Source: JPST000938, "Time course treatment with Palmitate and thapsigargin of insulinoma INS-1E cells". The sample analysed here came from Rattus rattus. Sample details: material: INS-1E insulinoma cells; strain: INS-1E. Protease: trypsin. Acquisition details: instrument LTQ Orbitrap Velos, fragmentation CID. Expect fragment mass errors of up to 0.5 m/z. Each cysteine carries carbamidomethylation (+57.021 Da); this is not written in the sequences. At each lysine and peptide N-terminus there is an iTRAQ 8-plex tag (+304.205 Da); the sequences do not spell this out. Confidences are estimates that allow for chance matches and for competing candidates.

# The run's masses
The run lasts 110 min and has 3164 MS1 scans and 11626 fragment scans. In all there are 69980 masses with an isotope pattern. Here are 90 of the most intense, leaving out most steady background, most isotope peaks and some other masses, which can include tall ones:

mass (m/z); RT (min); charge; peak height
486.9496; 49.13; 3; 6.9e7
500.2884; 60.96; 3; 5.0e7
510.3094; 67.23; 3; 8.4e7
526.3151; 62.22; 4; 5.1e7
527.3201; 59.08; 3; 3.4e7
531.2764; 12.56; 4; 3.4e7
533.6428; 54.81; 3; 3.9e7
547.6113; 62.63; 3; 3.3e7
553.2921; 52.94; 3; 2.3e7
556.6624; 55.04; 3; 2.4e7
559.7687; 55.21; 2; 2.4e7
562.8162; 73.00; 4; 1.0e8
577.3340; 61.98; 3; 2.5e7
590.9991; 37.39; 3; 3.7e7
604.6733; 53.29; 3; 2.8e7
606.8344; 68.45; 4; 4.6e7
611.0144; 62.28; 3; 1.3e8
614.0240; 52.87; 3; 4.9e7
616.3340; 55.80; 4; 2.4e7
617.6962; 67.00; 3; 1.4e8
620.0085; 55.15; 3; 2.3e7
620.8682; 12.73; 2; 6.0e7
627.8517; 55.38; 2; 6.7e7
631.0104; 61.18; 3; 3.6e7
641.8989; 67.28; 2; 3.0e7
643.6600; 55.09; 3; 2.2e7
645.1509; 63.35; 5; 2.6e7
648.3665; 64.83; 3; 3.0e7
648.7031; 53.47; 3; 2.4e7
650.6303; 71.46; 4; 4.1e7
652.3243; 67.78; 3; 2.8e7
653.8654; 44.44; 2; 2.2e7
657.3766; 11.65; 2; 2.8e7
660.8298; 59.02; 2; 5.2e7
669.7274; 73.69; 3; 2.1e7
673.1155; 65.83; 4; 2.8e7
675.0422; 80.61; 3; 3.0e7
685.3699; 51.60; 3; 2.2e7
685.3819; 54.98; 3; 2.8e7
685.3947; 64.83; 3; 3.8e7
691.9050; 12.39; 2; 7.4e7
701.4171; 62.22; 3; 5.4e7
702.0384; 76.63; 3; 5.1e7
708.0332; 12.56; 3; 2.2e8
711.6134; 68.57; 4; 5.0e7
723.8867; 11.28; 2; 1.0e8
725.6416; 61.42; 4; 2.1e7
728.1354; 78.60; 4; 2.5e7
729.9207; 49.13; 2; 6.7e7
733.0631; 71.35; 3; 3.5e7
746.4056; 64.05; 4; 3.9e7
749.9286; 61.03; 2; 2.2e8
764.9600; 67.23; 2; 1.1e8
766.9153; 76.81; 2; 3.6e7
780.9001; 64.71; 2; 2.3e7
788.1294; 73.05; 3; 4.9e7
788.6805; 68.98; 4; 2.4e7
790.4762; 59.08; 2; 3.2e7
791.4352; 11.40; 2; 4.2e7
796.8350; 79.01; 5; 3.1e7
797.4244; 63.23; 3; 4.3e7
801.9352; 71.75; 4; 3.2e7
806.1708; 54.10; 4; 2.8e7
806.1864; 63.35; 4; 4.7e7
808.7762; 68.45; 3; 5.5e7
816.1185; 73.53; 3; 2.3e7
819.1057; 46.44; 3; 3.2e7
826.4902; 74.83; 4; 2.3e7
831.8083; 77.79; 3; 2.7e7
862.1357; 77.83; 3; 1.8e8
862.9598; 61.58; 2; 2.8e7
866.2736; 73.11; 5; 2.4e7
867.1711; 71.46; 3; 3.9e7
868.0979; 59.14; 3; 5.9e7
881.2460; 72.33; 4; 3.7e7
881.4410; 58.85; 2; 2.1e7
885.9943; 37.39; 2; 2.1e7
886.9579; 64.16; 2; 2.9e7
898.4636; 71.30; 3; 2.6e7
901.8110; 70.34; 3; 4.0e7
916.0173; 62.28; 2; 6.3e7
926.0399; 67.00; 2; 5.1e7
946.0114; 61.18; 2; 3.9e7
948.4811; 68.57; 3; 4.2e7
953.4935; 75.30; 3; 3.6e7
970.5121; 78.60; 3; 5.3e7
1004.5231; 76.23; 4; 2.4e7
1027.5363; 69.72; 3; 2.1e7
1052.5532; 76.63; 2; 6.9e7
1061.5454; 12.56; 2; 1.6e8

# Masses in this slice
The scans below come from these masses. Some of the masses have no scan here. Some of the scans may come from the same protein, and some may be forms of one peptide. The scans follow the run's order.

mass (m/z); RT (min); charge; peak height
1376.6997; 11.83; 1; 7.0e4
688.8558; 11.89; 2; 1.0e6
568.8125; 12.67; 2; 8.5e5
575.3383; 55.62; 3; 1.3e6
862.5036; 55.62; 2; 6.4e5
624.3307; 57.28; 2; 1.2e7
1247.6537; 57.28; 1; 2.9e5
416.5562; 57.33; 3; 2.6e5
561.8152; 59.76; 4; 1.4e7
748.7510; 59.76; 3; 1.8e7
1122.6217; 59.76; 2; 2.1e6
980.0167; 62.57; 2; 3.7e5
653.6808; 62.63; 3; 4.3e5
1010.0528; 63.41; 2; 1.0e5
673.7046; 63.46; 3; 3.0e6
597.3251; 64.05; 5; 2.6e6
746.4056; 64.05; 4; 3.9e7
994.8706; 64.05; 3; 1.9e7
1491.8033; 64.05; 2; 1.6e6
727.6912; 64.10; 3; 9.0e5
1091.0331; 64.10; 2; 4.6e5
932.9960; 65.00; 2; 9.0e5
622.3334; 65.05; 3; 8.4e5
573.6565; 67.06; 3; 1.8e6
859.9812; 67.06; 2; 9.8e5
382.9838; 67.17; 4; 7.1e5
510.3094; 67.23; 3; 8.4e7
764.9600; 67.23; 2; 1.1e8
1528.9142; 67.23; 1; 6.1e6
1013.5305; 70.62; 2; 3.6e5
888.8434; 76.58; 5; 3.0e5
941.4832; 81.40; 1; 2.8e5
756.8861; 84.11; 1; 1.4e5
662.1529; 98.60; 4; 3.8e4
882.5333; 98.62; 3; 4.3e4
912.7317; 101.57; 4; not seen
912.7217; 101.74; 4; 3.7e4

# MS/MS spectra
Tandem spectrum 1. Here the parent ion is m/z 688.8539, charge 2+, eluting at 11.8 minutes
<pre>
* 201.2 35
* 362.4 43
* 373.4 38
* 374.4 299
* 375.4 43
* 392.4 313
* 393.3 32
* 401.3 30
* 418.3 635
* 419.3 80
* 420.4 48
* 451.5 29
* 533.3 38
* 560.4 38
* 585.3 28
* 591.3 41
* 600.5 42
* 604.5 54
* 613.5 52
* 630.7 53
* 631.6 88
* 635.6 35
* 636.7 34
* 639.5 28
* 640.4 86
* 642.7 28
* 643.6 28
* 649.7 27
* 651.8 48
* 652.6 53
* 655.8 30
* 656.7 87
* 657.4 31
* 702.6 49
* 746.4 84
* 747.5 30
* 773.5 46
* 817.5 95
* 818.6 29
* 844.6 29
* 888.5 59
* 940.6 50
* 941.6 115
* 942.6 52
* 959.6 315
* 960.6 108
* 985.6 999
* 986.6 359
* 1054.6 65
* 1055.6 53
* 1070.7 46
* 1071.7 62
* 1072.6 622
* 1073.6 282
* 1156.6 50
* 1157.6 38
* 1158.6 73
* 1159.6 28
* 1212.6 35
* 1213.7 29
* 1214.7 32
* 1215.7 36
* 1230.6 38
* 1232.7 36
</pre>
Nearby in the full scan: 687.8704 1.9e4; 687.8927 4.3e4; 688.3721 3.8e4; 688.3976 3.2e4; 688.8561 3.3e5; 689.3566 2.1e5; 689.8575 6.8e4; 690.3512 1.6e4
What each peak is: 392.4 b1+, 393.3 b1+ M+1, 401.3 y4-NH3+, 418.3 y4+, 419.3 y4+ M+1, 533.3 y5+, 560.4 b3+, 604.5 y6+, 613.5 b4-H2O+, 631.6 b4+, 702.6 b5+, 746.4 y8+, 747.5 y8+ M+1, 773.5 b6+, 817.5 y9+, 818.6 y9+ M+1, 844.6 b7+, 888.5 y10+, 941.6 b8-H2O+, 942.6 b8-H2O+ M+1, 959.6 b8+, 960.6 b8+ M+1, 985.6 y11+, 986.6 y11+ M+1
Sequence: SPAAAAADGGER
Estimated probability: 99%

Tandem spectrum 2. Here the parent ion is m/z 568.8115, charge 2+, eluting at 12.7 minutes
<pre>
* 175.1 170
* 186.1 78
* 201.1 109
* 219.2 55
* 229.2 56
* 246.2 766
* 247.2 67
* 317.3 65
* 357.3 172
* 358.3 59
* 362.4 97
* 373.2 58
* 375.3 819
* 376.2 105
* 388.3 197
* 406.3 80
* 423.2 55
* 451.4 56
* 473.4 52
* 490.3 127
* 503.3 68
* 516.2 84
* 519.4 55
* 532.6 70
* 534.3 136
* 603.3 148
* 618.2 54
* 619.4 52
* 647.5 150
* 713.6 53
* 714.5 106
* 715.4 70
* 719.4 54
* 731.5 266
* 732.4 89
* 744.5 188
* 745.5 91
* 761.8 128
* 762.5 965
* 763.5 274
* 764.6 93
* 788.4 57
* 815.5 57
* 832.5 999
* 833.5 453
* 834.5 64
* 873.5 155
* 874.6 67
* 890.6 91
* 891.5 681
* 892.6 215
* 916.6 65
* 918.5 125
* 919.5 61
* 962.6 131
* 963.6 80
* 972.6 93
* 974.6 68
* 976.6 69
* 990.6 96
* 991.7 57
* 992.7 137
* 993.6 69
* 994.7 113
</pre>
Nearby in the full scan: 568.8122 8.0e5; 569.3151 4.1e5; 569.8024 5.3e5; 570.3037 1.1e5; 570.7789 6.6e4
What each peak is: 175.1 y1+, 229.2 y2-NH3+, 246.2 y2+, 357.3 y3-H2O+ or y6-H2O++, 375.3 y3+, 376.2 y3+ M+1, 406.3 b1+, 490.3 y4+, 534.3 b2+, 603.3 y5+, 647.5 b3+, 731.5 y6+, 732.4 y6+ M+1, 744.5 b4-H2O+, 762.5 b4+, 763.5 b4+ M+1, 873.5 b5-H2O+, 891.5 b5+, 892.6 b5+ M+1, 962.6 b6+, 963.6 b6+ M+1
Sequence: TQLDEAR
Estimated probability: 99%

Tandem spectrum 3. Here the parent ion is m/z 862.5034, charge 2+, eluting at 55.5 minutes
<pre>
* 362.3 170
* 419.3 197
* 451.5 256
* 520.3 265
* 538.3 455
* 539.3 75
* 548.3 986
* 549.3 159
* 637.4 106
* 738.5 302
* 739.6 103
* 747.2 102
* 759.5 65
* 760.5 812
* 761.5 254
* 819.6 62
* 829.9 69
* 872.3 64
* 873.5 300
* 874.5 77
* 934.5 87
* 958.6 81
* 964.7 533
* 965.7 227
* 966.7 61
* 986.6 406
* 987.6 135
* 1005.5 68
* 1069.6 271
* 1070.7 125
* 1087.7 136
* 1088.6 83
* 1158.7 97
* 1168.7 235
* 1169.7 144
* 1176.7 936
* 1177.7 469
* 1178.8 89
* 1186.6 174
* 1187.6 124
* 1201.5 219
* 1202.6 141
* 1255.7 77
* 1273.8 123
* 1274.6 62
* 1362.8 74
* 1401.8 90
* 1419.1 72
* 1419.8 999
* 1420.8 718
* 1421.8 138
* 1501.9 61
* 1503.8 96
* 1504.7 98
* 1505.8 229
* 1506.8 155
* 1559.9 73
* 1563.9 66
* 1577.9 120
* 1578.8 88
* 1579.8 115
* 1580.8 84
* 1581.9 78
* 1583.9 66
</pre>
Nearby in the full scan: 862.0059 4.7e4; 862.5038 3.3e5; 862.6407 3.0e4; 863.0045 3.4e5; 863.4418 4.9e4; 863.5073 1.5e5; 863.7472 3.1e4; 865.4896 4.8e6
What each peak is: 362.3 b1+, 419.3 b2+, 451.5 y1+, 520.3 a3+ or y2-H2O+, 538.3 y2+, 539.3 y2+ M+1, 548.3 b3+, 549.3 b3+ M+1, 637.4 y3+, 738.5 y4+, 739.6 y4+ M+1, 760.5 b5+, 761.5 b5+ M+1, 873.5 b6+, 874.5 b6+ M+1, 958.6 a7+, 964.7 y6+, 965.7 y6+ M+1, 986.6 b7+, 987.6 b7+ M+1, 1069.6 b8-H2O+, 1070.7 b8-H2O+ M+1, 1087.7 b8+, 1088.6 b8+ M+1, 1158.7 y8-H2O+ or a9+, 1168.7 b9-H2O+, 1169.7 b9-H2O+ M+1, 1176.7 y8+, 1177.7 y8+ M+1, 1186.6 b9+, 1187.6 b9+ M+1, 1255.7 b10-H2O+, 1273.8 b10+, 1274.6 b10+ M+1, 1362.8 y10+
Sequence: GGEPDLLTVSK
Estimated probability: 99%

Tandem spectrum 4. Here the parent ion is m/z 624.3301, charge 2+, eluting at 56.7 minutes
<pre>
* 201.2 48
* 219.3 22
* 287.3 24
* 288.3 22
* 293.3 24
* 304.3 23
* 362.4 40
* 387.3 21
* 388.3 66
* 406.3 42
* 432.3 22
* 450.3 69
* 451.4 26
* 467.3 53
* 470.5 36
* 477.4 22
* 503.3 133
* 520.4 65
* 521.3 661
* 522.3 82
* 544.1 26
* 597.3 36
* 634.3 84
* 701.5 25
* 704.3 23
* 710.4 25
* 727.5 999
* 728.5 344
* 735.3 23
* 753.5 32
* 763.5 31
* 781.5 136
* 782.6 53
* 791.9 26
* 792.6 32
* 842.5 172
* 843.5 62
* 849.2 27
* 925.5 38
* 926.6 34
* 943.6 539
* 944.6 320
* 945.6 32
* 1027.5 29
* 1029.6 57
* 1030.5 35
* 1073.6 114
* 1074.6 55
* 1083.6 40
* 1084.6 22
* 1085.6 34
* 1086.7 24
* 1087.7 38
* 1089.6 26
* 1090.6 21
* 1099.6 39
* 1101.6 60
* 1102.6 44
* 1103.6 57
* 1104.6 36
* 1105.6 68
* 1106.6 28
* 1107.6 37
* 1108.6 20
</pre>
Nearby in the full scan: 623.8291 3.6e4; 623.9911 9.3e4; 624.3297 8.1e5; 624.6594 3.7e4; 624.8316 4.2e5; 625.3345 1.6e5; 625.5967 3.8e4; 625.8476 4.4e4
What each peak is: 287.3 y2-NH3+, 304.3 y2+, 406.3 b1+, 450.3 y3-NH3+, 451.4 y3-NH3+ M+1, 467.3 y3+, 503.3 b2-H2O+, 521.3 b2+, 522.3 b2+ M+1, 597.3 y4-NH3+, 634.3 b3+, 710.4 y5-NH3+, 727.5 y5+, 728.5 y5+ M+1, 753.5 a4+, 763.5 b4-H2O+, 781.5 b4+, 782.6 b4+ M+1, 842.5 y6+, 843.5 y6+ M+1, 1073.6 b6+, 1074.6 b6+ M+1
Sequence: TDLFYER
Estimated probability: 98%

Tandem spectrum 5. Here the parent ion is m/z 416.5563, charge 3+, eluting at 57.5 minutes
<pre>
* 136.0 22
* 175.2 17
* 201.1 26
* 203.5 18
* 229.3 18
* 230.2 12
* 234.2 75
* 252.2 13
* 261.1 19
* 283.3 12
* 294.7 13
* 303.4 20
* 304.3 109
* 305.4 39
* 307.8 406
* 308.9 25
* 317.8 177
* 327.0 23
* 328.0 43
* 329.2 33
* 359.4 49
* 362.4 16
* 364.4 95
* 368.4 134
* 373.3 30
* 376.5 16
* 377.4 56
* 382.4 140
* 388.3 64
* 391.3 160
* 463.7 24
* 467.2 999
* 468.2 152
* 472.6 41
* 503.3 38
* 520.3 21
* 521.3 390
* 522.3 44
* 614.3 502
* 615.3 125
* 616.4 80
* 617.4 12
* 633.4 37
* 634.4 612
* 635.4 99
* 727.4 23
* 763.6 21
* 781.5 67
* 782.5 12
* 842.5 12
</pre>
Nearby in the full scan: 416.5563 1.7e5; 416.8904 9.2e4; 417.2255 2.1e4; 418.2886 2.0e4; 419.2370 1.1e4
Same neutral mass as scan 4, at another charge. Shared peaks include scan 4's b2+, b3+, b4+, y2+, y3+ and y5+.
What each peak is: 136.0 immonium Y, 175.2 y1+, 234.2 y3++, 304.3 y2+, 307.8 y4++, 317.8 b3++, 364.4 y5++, 382.4 b4-H2O++, 391.3 b4++, 467.2 y3+, 468.2 y3+ M+1, 503.3 b2-H2O+, 521.3 b2+, 522.3 b2+ M+1, 614.3 y4+, 615.3 y4+ M+1, 634.4 b3+, 635.4 b3+ M+1, 727.4 y5+, 781.5 b4+, 782.5 b4+ M+1
Sequence: TDLFYER
Estimated probability: 99%

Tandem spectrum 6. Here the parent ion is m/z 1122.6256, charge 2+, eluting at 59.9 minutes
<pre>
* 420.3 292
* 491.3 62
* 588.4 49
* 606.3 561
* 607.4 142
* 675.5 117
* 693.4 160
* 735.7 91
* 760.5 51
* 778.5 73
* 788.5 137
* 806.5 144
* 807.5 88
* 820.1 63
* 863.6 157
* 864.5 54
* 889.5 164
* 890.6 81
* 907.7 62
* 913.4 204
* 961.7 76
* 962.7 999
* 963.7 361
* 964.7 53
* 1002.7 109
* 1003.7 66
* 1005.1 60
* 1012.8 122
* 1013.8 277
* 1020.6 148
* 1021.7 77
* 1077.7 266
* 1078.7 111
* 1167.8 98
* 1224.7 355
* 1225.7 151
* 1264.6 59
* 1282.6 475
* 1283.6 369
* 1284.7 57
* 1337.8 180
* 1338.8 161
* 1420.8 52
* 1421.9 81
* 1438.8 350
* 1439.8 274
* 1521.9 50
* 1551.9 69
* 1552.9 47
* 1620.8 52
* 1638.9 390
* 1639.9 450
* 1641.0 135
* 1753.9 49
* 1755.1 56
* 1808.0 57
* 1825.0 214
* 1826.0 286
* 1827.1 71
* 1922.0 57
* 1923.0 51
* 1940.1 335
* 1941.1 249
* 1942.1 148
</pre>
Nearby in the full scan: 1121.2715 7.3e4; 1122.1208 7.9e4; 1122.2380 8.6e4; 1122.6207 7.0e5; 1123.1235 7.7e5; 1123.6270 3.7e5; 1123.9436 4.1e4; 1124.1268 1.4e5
What each peak is: 420.3 b1+, 491.3 b2+, 588.4 b3-H2O+, 606.3 b3+, 607.4 y2+, 675.5 b4-H2O+, 693.4 b4+, 735.7 y3+, 778.5 a5+, 788.5 b5-H2O+, 806.5 b5+, 807.5 b5+ M+1, 820.1 y11++, 863.6 y4+, 864.5 y4+ M+1, 889.5 b6-H2O+, 890.6 b6-H2O+ M+1, 907.7 b6+, 913.4 y13++, 962.7 y5+, 963.7 y5+ M+1, 1002.7 b7-H2O+, 1003.7 b7-H2O+ M+1, 1020.6 b7+, 1021.7 b7+ M+1, 1077.7 y6+, 1078.7 y6+ M+1, 1167.8 b8+, 1224.7 y7+, 1225.7 y7+ M+1, 1264.6 b9-H2O+, 1282.6 b9+, 1283.6 b9+ M+1, 1337.8 y8+, 1338.8 y8+ M+1, 1420.8 y9-H2O+, 1421.9 y9-NH3+, 1438.8 y9+, 1439.8 y9+ M+1, 1551.9 y10+, 1552.9 y10+ M+1, 1620.8 b12-NH3+, 1638.9 y11+, 1639.9 y11+ M+1, 1753.9 y12+, 1755.1 y12+ M+1, 1808.0 y13-NH3+, 1825.0 y13+, 1826.0 y13+ M+1
Sequence: DADSITLFDVQQKR
Estimated probability: 99%

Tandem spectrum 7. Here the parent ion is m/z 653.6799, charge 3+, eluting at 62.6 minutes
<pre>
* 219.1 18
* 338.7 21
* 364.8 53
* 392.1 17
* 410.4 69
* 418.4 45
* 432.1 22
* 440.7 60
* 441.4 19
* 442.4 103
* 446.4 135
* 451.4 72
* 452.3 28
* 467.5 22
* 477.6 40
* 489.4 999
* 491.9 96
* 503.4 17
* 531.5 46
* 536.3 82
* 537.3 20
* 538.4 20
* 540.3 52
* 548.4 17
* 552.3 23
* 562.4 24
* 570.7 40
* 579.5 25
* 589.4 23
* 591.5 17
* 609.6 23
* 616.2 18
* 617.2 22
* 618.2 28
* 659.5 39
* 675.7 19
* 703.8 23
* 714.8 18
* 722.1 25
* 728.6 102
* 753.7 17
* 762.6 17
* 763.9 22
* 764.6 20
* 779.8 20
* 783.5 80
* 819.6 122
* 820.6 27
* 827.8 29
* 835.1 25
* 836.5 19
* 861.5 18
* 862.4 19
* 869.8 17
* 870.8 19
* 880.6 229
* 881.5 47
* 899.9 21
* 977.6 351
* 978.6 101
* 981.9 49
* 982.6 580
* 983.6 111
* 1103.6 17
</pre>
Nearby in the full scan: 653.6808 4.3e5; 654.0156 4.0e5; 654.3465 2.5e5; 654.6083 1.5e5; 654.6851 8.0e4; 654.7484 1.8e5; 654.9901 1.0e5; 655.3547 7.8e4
What each peak is: 418.4 b1+, 442.4 y4+, 489.4 y9++, 491.9 b5++, 531.5 b2+, 659.5 b3+, 783.5 y7+, 819.6 b4+, 820.6 b4+ M+1, 880.6 y8+, 881.5 y8+ M+1, 977.6 y9+, 978.6 y9+ M+1, 982.6 b5+, 983.6 b5+ M+1
Sequence: LLQCYPPPEDPAVR
Estimated probability: 99%

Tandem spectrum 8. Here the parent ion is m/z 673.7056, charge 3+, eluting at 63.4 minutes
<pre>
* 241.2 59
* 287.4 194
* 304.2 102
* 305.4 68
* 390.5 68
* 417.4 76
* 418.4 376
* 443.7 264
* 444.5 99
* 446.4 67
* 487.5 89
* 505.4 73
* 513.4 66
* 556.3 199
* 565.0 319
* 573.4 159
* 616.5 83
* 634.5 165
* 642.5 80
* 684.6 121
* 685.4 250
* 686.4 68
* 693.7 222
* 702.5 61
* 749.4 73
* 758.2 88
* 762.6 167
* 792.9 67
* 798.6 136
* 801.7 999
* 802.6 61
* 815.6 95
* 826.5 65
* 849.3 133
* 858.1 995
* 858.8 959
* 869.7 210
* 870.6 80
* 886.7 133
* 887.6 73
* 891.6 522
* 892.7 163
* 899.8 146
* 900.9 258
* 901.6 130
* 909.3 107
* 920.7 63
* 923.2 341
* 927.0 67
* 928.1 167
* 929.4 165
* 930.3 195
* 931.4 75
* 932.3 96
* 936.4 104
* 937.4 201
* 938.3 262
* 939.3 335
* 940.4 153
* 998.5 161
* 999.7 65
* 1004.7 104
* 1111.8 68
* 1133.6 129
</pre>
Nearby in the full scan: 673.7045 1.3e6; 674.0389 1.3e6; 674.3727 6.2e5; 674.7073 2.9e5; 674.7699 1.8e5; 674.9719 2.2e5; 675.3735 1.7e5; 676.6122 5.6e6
What each peak is: 304.2 y2+, 390.5 a1+, 418.4 b1+, 443.7 y7++, 487.5 b2-H2O+, 505.4 b2+, 565.0 y9++, 573.4 y4+, 616.5 b3-H2O+, 634.5 b3+, 684.6 y11-H2O++ or y5-H2O+, 685.4 y5-NH3+, 686.4 y5-NH3+ M+1, 693.7 y11++, 702.5 y5+, 758.2 y12++, 762.6 b4+, 798.6 y6-NH3+, 801.7 y13++, 815.6 y6+, 858.1 b12++, 886.7 y7+, 887.6 y7+ M+1, 891.6 b5+, 892.7 b5+ M+1, 923.2 b13++, 1004.7 b6+, 1111.8 y9-NH3+, 1133.6 b7+
Sequence: LSEQELEALELRER
Estimated probability: 99%

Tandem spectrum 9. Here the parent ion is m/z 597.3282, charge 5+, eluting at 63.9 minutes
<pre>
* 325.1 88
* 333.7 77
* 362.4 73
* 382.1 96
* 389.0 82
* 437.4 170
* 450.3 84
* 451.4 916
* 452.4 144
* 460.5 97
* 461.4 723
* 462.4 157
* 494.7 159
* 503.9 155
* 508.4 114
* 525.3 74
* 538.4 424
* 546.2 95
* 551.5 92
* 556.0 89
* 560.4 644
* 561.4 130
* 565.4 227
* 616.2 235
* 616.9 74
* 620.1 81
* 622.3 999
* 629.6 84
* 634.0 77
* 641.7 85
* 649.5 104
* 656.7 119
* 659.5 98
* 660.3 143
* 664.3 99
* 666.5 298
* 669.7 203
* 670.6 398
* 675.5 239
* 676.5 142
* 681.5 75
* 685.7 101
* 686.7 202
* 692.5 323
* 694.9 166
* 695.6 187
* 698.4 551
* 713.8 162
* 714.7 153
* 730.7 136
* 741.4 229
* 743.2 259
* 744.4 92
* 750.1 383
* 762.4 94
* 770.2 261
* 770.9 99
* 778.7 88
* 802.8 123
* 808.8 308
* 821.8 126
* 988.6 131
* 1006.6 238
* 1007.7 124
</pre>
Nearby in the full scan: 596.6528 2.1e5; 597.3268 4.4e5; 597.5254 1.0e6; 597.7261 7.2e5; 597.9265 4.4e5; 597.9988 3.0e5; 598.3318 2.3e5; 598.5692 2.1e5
What each peak is: 333.7 y3++, 362.4 b1+, 451.4 y1+, 452.4 y1+ M+1, 461.4 b2+, 462.4 b2+ M+1, 538.4 y2+, 560.4 b3+, 561.4 b3+ M+1, 622.3 y13+++, 666.5 y3+, 670.6 y8++, 675.5 b4+, 698.4 y15+++, 762.4 b5+, 808.8 y18+++, 988.6 b7-H2O+, 1006.6 b7+, 1007.7 b7+ M+1
Sequence: GVVDSEDLPLNISREM[Oxidation]LQQSK
Estimated probability: 99%

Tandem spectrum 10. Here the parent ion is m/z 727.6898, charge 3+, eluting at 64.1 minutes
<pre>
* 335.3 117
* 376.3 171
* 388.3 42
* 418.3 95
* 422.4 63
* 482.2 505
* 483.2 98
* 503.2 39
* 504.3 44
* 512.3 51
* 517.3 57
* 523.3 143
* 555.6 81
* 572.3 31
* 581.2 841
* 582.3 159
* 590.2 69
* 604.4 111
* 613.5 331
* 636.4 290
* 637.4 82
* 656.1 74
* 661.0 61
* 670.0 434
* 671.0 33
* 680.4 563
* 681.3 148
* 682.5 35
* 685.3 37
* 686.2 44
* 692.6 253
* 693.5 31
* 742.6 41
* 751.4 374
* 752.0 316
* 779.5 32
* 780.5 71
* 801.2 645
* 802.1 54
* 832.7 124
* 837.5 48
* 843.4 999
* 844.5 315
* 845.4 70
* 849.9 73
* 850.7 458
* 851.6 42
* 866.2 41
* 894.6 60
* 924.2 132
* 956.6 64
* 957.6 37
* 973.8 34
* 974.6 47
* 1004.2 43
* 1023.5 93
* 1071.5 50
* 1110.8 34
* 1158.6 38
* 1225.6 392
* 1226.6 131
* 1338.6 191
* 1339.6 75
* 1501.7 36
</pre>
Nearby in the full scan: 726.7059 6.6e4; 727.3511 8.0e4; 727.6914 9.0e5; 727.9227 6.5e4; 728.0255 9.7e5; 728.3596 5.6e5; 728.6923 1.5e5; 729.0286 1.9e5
What each peak is: 335.3 y2+, 376.3 b1+, 422.4 y6++, 482.2 y3+, 483.2 y3+ M+1, 512.3 b8++, 523.3 b2+, 581.2 y4+, 582.3 y4+ M+1, 604.4 b10-H2O++, 613.5 b10++, 636.4 b3+, 637.4 b3+ M+1, 661.0 b11-H2O++, 670.0 b11++, 680.4 y5+, 681.3 y5+ M+1, 692.6 y12-H2O++, 751.4 b12++, 780.5 b5+, 801.2 b13++, 837.5 b6+, 843.4 y6+, 844.5 y6+ M+1, 850.7 b14++, 894.6 b7+, 924.2 b15++, 956.6 y7+, 957.6 y7+ M+1, 1004.2 b16++, 1023.5 b8+, 1071.5 y8+, 1158.6 y9+, 1225.6 b10+, 1226.6 b10+ M+1, 1338.6 b11+, 1339.6 b11+ M+1, 1501.7 b12+
Sequence: AFISGGGESDIYVVM[Oxidation]CR
Estimated probability: 99%

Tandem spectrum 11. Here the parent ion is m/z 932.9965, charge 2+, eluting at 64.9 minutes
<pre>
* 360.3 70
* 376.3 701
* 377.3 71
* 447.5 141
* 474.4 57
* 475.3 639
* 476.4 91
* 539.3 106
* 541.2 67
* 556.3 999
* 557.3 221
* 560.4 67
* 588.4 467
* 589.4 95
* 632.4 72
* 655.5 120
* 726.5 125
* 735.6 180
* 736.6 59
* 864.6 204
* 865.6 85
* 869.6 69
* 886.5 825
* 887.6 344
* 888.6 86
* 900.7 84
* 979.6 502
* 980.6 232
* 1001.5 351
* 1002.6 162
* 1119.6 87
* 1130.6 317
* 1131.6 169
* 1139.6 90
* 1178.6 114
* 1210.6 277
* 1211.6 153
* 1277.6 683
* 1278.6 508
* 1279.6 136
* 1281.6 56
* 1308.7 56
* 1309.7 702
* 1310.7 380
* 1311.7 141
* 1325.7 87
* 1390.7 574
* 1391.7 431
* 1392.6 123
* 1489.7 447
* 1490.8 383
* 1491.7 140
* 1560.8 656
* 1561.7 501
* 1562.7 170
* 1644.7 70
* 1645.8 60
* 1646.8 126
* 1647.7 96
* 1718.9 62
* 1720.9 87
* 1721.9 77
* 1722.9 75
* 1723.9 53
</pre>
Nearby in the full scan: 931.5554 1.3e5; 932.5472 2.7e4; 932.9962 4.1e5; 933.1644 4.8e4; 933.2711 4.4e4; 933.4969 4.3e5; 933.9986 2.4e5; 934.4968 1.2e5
What each peak is: 360.3 y3+, 376.3 b1+, 377.3 b1+ M+1, 447.5 a2+, 475.3 b2+, 476.4 b2+ M+1, 539.3 y5-NH3+, 556.3 y5+, 557.3 y5+ M+1, 560.4 a3+, 588.4 b3+, 589.4 b3+ M+1, 655.5 y6+, 726.5 y7+, 735.6 b4+, 736.6 b4+ M+1, 864.6 b5+, 865.6 b5+ M+1, 886.5 y8+, 887.6 y8+ M+1, 979.6 b6+, 980.6 b6+ M+1, 1001.5 y9+, 1002.6 y9+ M+1, 1130.6 y10+, 1131.6 y10+ M+1, 1139.6 b7+, 1210.6 b8+, 1211.6 b8+ M+1, 1277.6 y11+, 1278.6 y11+ M+1, 1309.7 b9+, 1310.7 b9+ M+1, 1390.7 y12+, 1391.7 y12+ M+1, 1489.7 y13+, 1490.8 y13+ M+1
Sequence: AVIFEDCAVPVANR
Estimated probability: 99%

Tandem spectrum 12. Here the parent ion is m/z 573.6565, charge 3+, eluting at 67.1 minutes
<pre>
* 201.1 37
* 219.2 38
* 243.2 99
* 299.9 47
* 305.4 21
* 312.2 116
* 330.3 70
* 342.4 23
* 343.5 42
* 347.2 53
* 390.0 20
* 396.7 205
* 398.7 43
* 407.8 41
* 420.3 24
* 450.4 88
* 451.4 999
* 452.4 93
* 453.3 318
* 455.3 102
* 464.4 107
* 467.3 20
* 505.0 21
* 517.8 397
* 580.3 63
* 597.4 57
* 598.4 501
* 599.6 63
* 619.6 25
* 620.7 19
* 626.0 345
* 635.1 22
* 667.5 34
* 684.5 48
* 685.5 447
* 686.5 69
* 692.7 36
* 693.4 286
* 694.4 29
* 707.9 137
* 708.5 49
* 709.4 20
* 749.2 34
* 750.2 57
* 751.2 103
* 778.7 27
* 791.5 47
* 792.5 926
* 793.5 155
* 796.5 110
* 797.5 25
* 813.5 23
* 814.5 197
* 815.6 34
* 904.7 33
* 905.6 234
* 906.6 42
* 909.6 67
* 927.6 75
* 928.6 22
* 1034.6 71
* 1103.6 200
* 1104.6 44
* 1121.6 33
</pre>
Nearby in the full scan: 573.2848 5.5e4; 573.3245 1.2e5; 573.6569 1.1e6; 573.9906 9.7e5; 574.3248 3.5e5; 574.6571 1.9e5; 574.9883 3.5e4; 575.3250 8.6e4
What each peak is: 299.9 y2++, 396.7 b4++, 407.8 y4++, 420.3 b1+, 451.4 y1+, 452.4 y1+ M+1, 453.3 b5++, 455.3 y5-H2O++, 464.4 y5++, 517.8 b6++, 580.3 b2+, 598.4 y2+, 599.6 y2+ M+1, 626.0 b8-H2O++, 667.5 y3-H2O+, 685.5 y3+, 686.5 y3+ M+1, 693.4 b3+, 694.4 b3+ M+1, 792.5 b4+, 793.5 b4+ M+1, 796.5 y4-H2O+, 814.5 y4+, 815.6 y4+ M+1, 905.6 b5+, 906.6 b5+ M+1, 909.6 y5-H2O+, 927.6 y5+, 928.6 y5+ M+1, 1034.6 b6+, 1103.6 b7-H2O+, 1104.6 b7-H2O+ M+1, 1121.6 b7+
Sequence: DCLVLESFK
Estimated probability: 99%

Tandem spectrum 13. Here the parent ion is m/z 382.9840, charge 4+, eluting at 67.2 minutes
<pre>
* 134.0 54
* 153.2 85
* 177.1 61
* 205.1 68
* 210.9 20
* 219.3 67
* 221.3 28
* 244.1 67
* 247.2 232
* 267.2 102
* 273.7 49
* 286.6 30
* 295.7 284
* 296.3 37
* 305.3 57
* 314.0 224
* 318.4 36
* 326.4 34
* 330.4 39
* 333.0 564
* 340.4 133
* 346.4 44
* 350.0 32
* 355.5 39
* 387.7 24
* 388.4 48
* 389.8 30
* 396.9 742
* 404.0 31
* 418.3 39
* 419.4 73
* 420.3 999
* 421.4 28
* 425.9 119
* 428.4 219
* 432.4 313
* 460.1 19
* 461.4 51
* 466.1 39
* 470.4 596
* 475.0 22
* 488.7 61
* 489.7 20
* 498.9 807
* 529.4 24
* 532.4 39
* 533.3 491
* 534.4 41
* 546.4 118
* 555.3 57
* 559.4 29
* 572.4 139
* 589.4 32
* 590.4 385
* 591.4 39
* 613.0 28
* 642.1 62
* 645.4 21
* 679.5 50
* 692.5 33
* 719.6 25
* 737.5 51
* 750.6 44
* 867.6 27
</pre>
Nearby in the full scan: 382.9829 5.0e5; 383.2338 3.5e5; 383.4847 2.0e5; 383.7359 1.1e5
What each peak is: 134.0 y1+, 247.2 y2+, 267.2 b2++, 295.7 b3++, 340.4 y3++, 396.9 y4++, 420.3 b1+, 421.4 b1+ M+1, 425.9 b5++, 470.4 y5++, 498.9 y6++, 533.3 b2+, 534.4 b2+ M+1, 546.4 y7-H2O++, 572.4 b3-H2O+, 590.4 b3+, 591.4 b3+ M+1, 642.1 b6++, 679.5 y3+, 737.5 b4+
Sequence: DIGFIKLD
Estimated probability: 99%

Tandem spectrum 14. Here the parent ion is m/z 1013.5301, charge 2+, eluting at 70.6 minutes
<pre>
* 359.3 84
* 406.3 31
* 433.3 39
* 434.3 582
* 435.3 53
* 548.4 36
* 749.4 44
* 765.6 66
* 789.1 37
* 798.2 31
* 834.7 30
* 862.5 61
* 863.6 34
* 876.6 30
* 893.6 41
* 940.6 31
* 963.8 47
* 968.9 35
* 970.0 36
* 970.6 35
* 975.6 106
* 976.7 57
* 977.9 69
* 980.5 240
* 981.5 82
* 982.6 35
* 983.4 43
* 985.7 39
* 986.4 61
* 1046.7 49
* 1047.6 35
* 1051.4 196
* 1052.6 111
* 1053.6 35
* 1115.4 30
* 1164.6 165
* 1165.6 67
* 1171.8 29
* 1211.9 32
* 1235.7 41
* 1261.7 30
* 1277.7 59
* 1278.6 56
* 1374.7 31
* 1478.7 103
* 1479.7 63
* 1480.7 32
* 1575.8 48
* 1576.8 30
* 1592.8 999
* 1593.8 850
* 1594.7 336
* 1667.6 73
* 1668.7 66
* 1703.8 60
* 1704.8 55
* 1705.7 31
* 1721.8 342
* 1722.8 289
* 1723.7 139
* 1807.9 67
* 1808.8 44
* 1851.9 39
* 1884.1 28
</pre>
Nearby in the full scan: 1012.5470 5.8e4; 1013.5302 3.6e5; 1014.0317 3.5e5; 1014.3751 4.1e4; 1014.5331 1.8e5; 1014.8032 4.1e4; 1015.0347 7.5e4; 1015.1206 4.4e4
What each peak is: 359.3 y3+, 406.3 a1+, 434.3 b1+, 435.3 b1+ M+1, 749.4 b3+, 765.6 y6+, 862.5 b4+, 863.6 b4+ M+1, 893.6 y7+, 975.6 b5+, 976.7 b5+ M+1, 980.5 y8+, 981.5 y8+ M+1, 1046.7 b6+, 1047.6 b6+ M+1, 1051.4 y9+, 1052.6 y9+ M+1, 1164.6 y10+, 1165.6 y10+ M+1, 1261.7 b8+, 1277.7 y11+, 1278.6 y11+ M+1, 1478.7 y12-NH3+, 1479.7 y12-NH3+ M+1, 1575.8 y13-NH3+, 1576.8 y13-NH3+ M+1, 1592.8 y13+, 1593.8 y13+ M+1, 1851.9 b13+
Sequence: EPW[Dioxidation]LLASQYQDAIR
Estimated probability: 90%

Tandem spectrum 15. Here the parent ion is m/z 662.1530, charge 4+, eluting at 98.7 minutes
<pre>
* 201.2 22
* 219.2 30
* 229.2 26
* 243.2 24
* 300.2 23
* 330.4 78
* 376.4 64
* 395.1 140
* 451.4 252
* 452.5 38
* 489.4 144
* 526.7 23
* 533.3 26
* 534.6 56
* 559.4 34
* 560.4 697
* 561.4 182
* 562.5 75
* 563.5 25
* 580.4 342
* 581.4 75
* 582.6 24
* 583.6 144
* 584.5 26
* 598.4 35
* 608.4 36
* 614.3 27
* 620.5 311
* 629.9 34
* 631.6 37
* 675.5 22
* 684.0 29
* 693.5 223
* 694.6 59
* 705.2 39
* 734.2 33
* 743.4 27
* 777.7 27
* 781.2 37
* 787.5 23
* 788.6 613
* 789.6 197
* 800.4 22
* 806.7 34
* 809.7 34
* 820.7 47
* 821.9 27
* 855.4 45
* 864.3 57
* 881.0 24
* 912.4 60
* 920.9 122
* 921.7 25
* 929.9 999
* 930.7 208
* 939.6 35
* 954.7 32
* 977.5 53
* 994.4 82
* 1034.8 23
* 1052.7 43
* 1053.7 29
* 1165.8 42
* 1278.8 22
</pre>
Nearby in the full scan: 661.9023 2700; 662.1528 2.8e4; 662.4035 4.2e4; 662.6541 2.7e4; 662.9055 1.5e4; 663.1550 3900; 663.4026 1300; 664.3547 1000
What each peak is: 376.4 b1+, 395.1 b5++ or y4-H2O++, 451.4 y1+, 452.5 y1+ M+1, 489.4 b2+, 560.4 b3+, 561.4 b3+ M+1, 580.4 y2+, 620.5 b10-H2O++, 675.5 y3-H2O+, 693.5 y3+, 694.6 y3+ M+1, 781.2 y11++, 788.6 b5+, 806.7 y4+, 920.9 b15++ or y14-H2O++, 929.9 y14++, 994.4 y15++
Sequence: ALAVEPSLTAQVLELLLEK
Estimated probability: 99%

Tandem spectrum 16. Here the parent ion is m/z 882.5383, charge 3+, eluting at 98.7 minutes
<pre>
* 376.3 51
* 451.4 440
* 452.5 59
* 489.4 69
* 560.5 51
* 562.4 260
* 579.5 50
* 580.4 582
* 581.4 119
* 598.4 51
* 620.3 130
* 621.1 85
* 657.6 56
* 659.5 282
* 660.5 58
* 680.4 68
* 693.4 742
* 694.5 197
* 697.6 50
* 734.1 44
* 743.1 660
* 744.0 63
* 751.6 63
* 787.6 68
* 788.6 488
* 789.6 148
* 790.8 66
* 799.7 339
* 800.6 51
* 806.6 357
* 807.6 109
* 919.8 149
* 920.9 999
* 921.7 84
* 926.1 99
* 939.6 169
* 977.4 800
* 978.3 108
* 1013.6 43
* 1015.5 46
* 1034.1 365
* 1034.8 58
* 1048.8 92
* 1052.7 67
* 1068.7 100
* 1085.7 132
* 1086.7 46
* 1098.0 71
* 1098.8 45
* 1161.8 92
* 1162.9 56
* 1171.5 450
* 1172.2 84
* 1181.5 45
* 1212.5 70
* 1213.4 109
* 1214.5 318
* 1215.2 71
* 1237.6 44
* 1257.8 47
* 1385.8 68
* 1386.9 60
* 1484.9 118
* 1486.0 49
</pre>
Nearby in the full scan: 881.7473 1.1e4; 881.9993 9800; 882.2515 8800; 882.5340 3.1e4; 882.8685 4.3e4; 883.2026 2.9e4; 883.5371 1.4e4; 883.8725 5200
The same neutral mass as scan 15, in a different charge state and at about the same time. Shared peaks include scan 15's b1+, b2+, b3+, b5+, y1+, y2+ and y4+.
What each peak is: 376.3 b1+, 451.4 y1+, 452.5 y1+ M+1, 489.4 b2+, 560.5 b3+, 562.4 y2-H2O+, 580.4 y2+, 581.4 y2+ M+1, 620.3 b10-H2O++, 659.5 b4+, 660.5 b4+ M+1, 693.4 y3+ or b11++, 734.1 b12-H2O++, 743.1 b12++, 788.6 b5+, 799.7 b13++, 806.6 y4+, 807.6 y4+ M+1, 919.8 y5+, 920.9 b15++, 977.4 b16++, 1034.1 b17++, 1048.8 y6+, 1068.7 b8-NH3+, 1085.7 b8+, 1086.7 b8+ M+1, 1161.8 y7+, 1162.9 y7+ M+1, 1257.8 b10+, 1385.8 b11+, 1386.9 b11+ M+1, 1484.9 b12+, 1486.0 b12+ M+1
Sequence: ALAVEPSLTAQVLELLLEK
Estimated probability: 99%

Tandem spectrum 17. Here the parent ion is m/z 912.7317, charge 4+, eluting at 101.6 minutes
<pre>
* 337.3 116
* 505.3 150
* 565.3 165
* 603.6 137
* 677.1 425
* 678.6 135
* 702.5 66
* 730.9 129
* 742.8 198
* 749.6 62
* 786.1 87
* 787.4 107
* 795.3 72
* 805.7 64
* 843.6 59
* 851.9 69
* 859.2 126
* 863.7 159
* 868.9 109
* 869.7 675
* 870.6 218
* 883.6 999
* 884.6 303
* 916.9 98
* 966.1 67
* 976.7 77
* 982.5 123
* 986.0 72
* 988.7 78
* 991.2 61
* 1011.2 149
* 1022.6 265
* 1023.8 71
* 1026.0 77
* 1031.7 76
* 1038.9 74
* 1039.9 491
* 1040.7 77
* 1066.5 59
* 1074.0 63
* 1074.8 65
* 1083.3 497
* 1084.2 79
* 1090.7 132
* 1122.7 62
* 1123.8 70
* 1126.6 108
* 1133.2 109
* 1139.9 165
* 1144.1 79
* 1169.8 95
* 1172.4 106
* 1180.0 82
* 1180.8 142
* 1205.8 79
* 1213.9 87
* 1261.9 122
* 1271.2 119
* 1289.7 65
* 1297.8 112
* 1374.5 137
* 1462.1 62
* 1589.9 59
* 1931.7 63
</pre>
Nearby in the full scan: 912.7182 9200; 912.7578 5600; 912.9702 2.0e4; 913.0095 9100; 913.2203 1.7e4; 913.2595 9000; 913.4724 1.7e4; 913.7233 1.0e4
What each peak is: 730.9 b9++, 859.2 y16++, 883.6 y8+, 884.6 y8+ M+1, 916.9 y17++, 966.1 b13++, 982.5 y9+, 1022.6 b6+, 1123.8 b16++, 1126.6 y11+, 1169.8 b7+, 1180.0 b17++, 1261.9 b18++, 1289.7 y12+, 1297.8 b8+, 1589.9 b10+
Sequence: LYNLDVFQYELNNPM[Oxidation]ALYGSVPVLLAHSF
Estimated probability: 75%
Could also be: LYNLDVFQYELNNP[Oxidation]MALYGSVPVLLAHSF (15%)
Positional isomers that this scan does not fully resolve.

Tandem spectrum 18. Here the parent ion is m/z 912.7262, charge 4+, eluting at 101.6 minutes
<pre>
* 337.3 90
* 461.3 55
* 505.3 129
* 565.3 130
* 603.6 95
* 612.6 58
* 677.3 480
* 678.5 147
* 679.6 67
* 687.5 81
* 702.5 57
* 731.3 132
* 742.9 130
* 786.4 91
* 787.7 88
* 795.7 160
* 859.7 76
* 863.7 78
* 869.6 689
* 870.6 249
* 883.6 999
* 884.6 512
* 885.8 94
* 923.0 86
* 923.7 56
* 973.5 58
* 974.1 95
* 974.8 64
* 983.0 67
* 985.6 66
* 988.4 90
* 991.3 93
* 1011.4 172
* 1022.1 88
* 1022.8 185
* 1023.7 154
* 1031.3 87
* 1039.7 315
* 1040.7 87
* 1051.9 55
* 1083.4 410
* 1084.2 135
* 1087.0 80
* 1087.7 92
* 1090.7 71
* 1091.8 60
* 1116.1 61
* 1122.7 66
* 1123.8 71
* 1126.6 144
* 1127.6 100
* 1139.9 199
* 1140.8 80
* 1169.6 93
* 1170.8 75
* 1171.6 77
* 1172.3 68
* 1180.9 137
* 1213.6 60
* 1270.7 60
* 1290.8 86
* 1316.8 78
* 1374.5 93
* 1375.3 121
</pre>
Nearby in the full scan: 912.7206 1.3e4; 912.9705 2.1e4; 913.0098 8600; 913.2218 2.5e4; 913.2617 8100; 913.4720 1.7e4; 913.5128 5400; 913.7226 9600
What each peak is: 461.3 y4+, 687.5 y6+, 786.4 y7+, 859.7 y16++, 883.6 y8+, 884.6 y8+ M+1, 973.5 y18++, 1022.8 b6+, 1123.8 b16++, 1126.6 y11+, 1127.6 y11+ M+1, 1169.6 b7+, 1374.5 b21-H2O++
Sequence: LYNLDVFQYELNNPM[Oxidation]ALYGSVPVLLAHSF
Estimated probability: 75%
Could also be: LYNLDVFQYELNNP[Oxidation]MALYGSVPVLLAHSF (10%)
Positional isomers that this scan does not fully resolve.

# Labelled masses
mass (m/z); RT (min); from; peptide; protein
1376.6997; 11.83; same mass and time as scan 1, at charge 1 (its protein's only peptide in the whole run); SPAAAAADGGER; Pom121 (rests on one peptide)
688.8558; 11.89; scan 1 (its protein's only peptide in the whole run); SPAAAAADGGER; Pom121 (rests on one peptide)
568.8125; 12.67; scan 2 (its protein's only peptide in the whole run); TQLDEAR; Rnf40 (rests on one peptide)
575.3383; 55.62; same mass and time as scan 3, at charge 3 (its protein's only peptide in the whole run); GGEPDLLTVSK; Gnl2 (rests on one peptide)
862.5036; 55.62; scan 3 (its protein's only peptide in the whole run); GGEPDLLTVSK; Gnl2 (rests on one peptide)
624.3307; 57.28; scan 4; TDLFYER; Phf5a
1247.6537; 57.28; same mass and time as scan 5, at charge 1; TDLFYER; Phf5a
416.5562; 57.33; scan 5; TDLFYER; Phf5a
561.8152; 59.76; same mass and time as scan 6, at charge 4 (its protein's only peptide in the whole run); DADSITLFDVQQKR; Copa (rests on one peptide)
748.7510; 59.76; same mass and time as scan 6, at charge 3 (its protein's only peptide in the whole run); DADSITLFDVQQKR; Copa (rests on one peptide)
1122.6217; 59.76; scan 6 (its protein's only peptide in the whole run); DADSITLFDVQQKR; Copa (rests on one peptide)
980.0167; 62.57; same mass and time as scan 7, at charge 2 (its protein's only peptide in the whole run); LLQCYPPPEDPAVR; Ap2a2 (rests on one peptide)
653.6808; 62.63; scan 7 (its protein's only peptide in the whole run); LLQCYPPPEDPAVR; Ap2a2 (rests on one peptide)
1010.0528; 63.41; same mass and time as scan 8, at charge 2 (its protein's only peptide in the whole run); LSEQELEALELRER; Rbm5 (rests on one peptide)
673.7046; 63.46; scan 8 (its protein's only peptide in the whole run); LSEQELEALELRER; Rbm5 (rests on one peptide)
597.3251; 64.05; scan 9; GVVDSEDLPLNISREM[Oxidation]LQQSK; Hsp90aa1 (or a close relative)
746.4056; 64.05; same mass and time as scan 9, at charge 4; GVVDSEDLPLNISREM[Oxidation]LQQSK; Hsp90aa1 (or a close relative)
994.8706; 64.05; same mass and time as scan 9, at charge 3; GVVDSEDLPLNISREM[Oxidation]LQQSK; Hsp90aa1 (or a close relative)
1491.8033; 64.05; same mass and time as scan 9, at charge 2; GVVDSEDLPLNISREM[Oxidation]LQQSK; Hsp90aa1 (or a close relative)
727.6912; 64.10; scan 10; AFISGGGESDIYVVM[Oxidation]CR; Acad8
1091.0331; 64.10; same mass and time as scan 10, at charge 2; AFISGGGESDIYVVM[Oxidation]CR; Acad8
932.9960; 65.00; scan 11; AVIFEDCAVPVANR; Acad8
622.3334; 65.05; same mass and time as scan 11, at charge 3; AVIFEDCAVPVANR; Acad8
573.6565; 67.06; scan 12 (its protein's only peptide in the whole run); DCLVLESFK; Pip5k1c (rests on one peptide)
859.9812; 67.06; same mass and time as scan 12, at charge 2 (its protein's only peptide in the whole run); DCLVLESFK; Pip5k1c (rests on one peptide)
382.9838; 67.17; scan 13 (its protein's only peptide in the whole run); DIGFIKLD; Rps29 (rests on one peptide)
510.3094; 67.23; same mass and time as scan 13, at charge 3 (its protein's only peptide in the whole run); DIGFIKLD; Rps29 (rests on one peptide)
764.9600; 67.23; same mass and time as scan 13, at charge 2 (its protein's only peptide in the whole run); DIGFIKLD; Rps29 (rests on one peptide)
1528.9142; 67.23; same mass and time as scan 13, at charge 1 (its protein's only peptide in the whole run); DIGFIKLD; Rps29 (rests on one peptide)
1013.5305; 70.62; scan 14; EPW[Dioxidation]LLASQYQDAIR; Ganab
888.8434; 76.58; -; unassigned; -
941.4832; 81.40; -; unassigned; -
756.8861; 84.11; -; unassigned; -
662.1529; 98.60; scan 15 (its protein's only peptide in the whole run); ALAVEPSLTAQVLELLLEK; Mroh1 (rests on one peptide)
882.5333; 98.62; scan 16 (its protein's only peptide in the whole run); ALAVEPSLTAQVLELLLEK; Mroh1 (rests on one peptide)
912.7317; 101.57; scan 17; LYNLDVFQYELNNPM[Oxidation]ALYGSVPVLLAHSF (site uncertain); Ganab
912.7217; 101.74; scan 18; LYNLDVFQYELNNPM[Oxidation]ALYGSVPVLLAHSF (site uncertain); Ganab

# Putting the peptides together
- Scans 10 and 11: 2 peptides of Isobutyryl-CoA dehydrogenase, mitochondrial (Acad8, A0A8I5ZQL5, Rattus norvegicus). These scans cover residues 188-204 and 243-256 of its 413 residues.
- Scans 14, 17 and 18: 2 peptides of Glucosidase II alpha subunit (Ganab, D3ZAN3, Rattus norvegicus). These scans cover residues 301-329 and 707-720 of its 966 residues.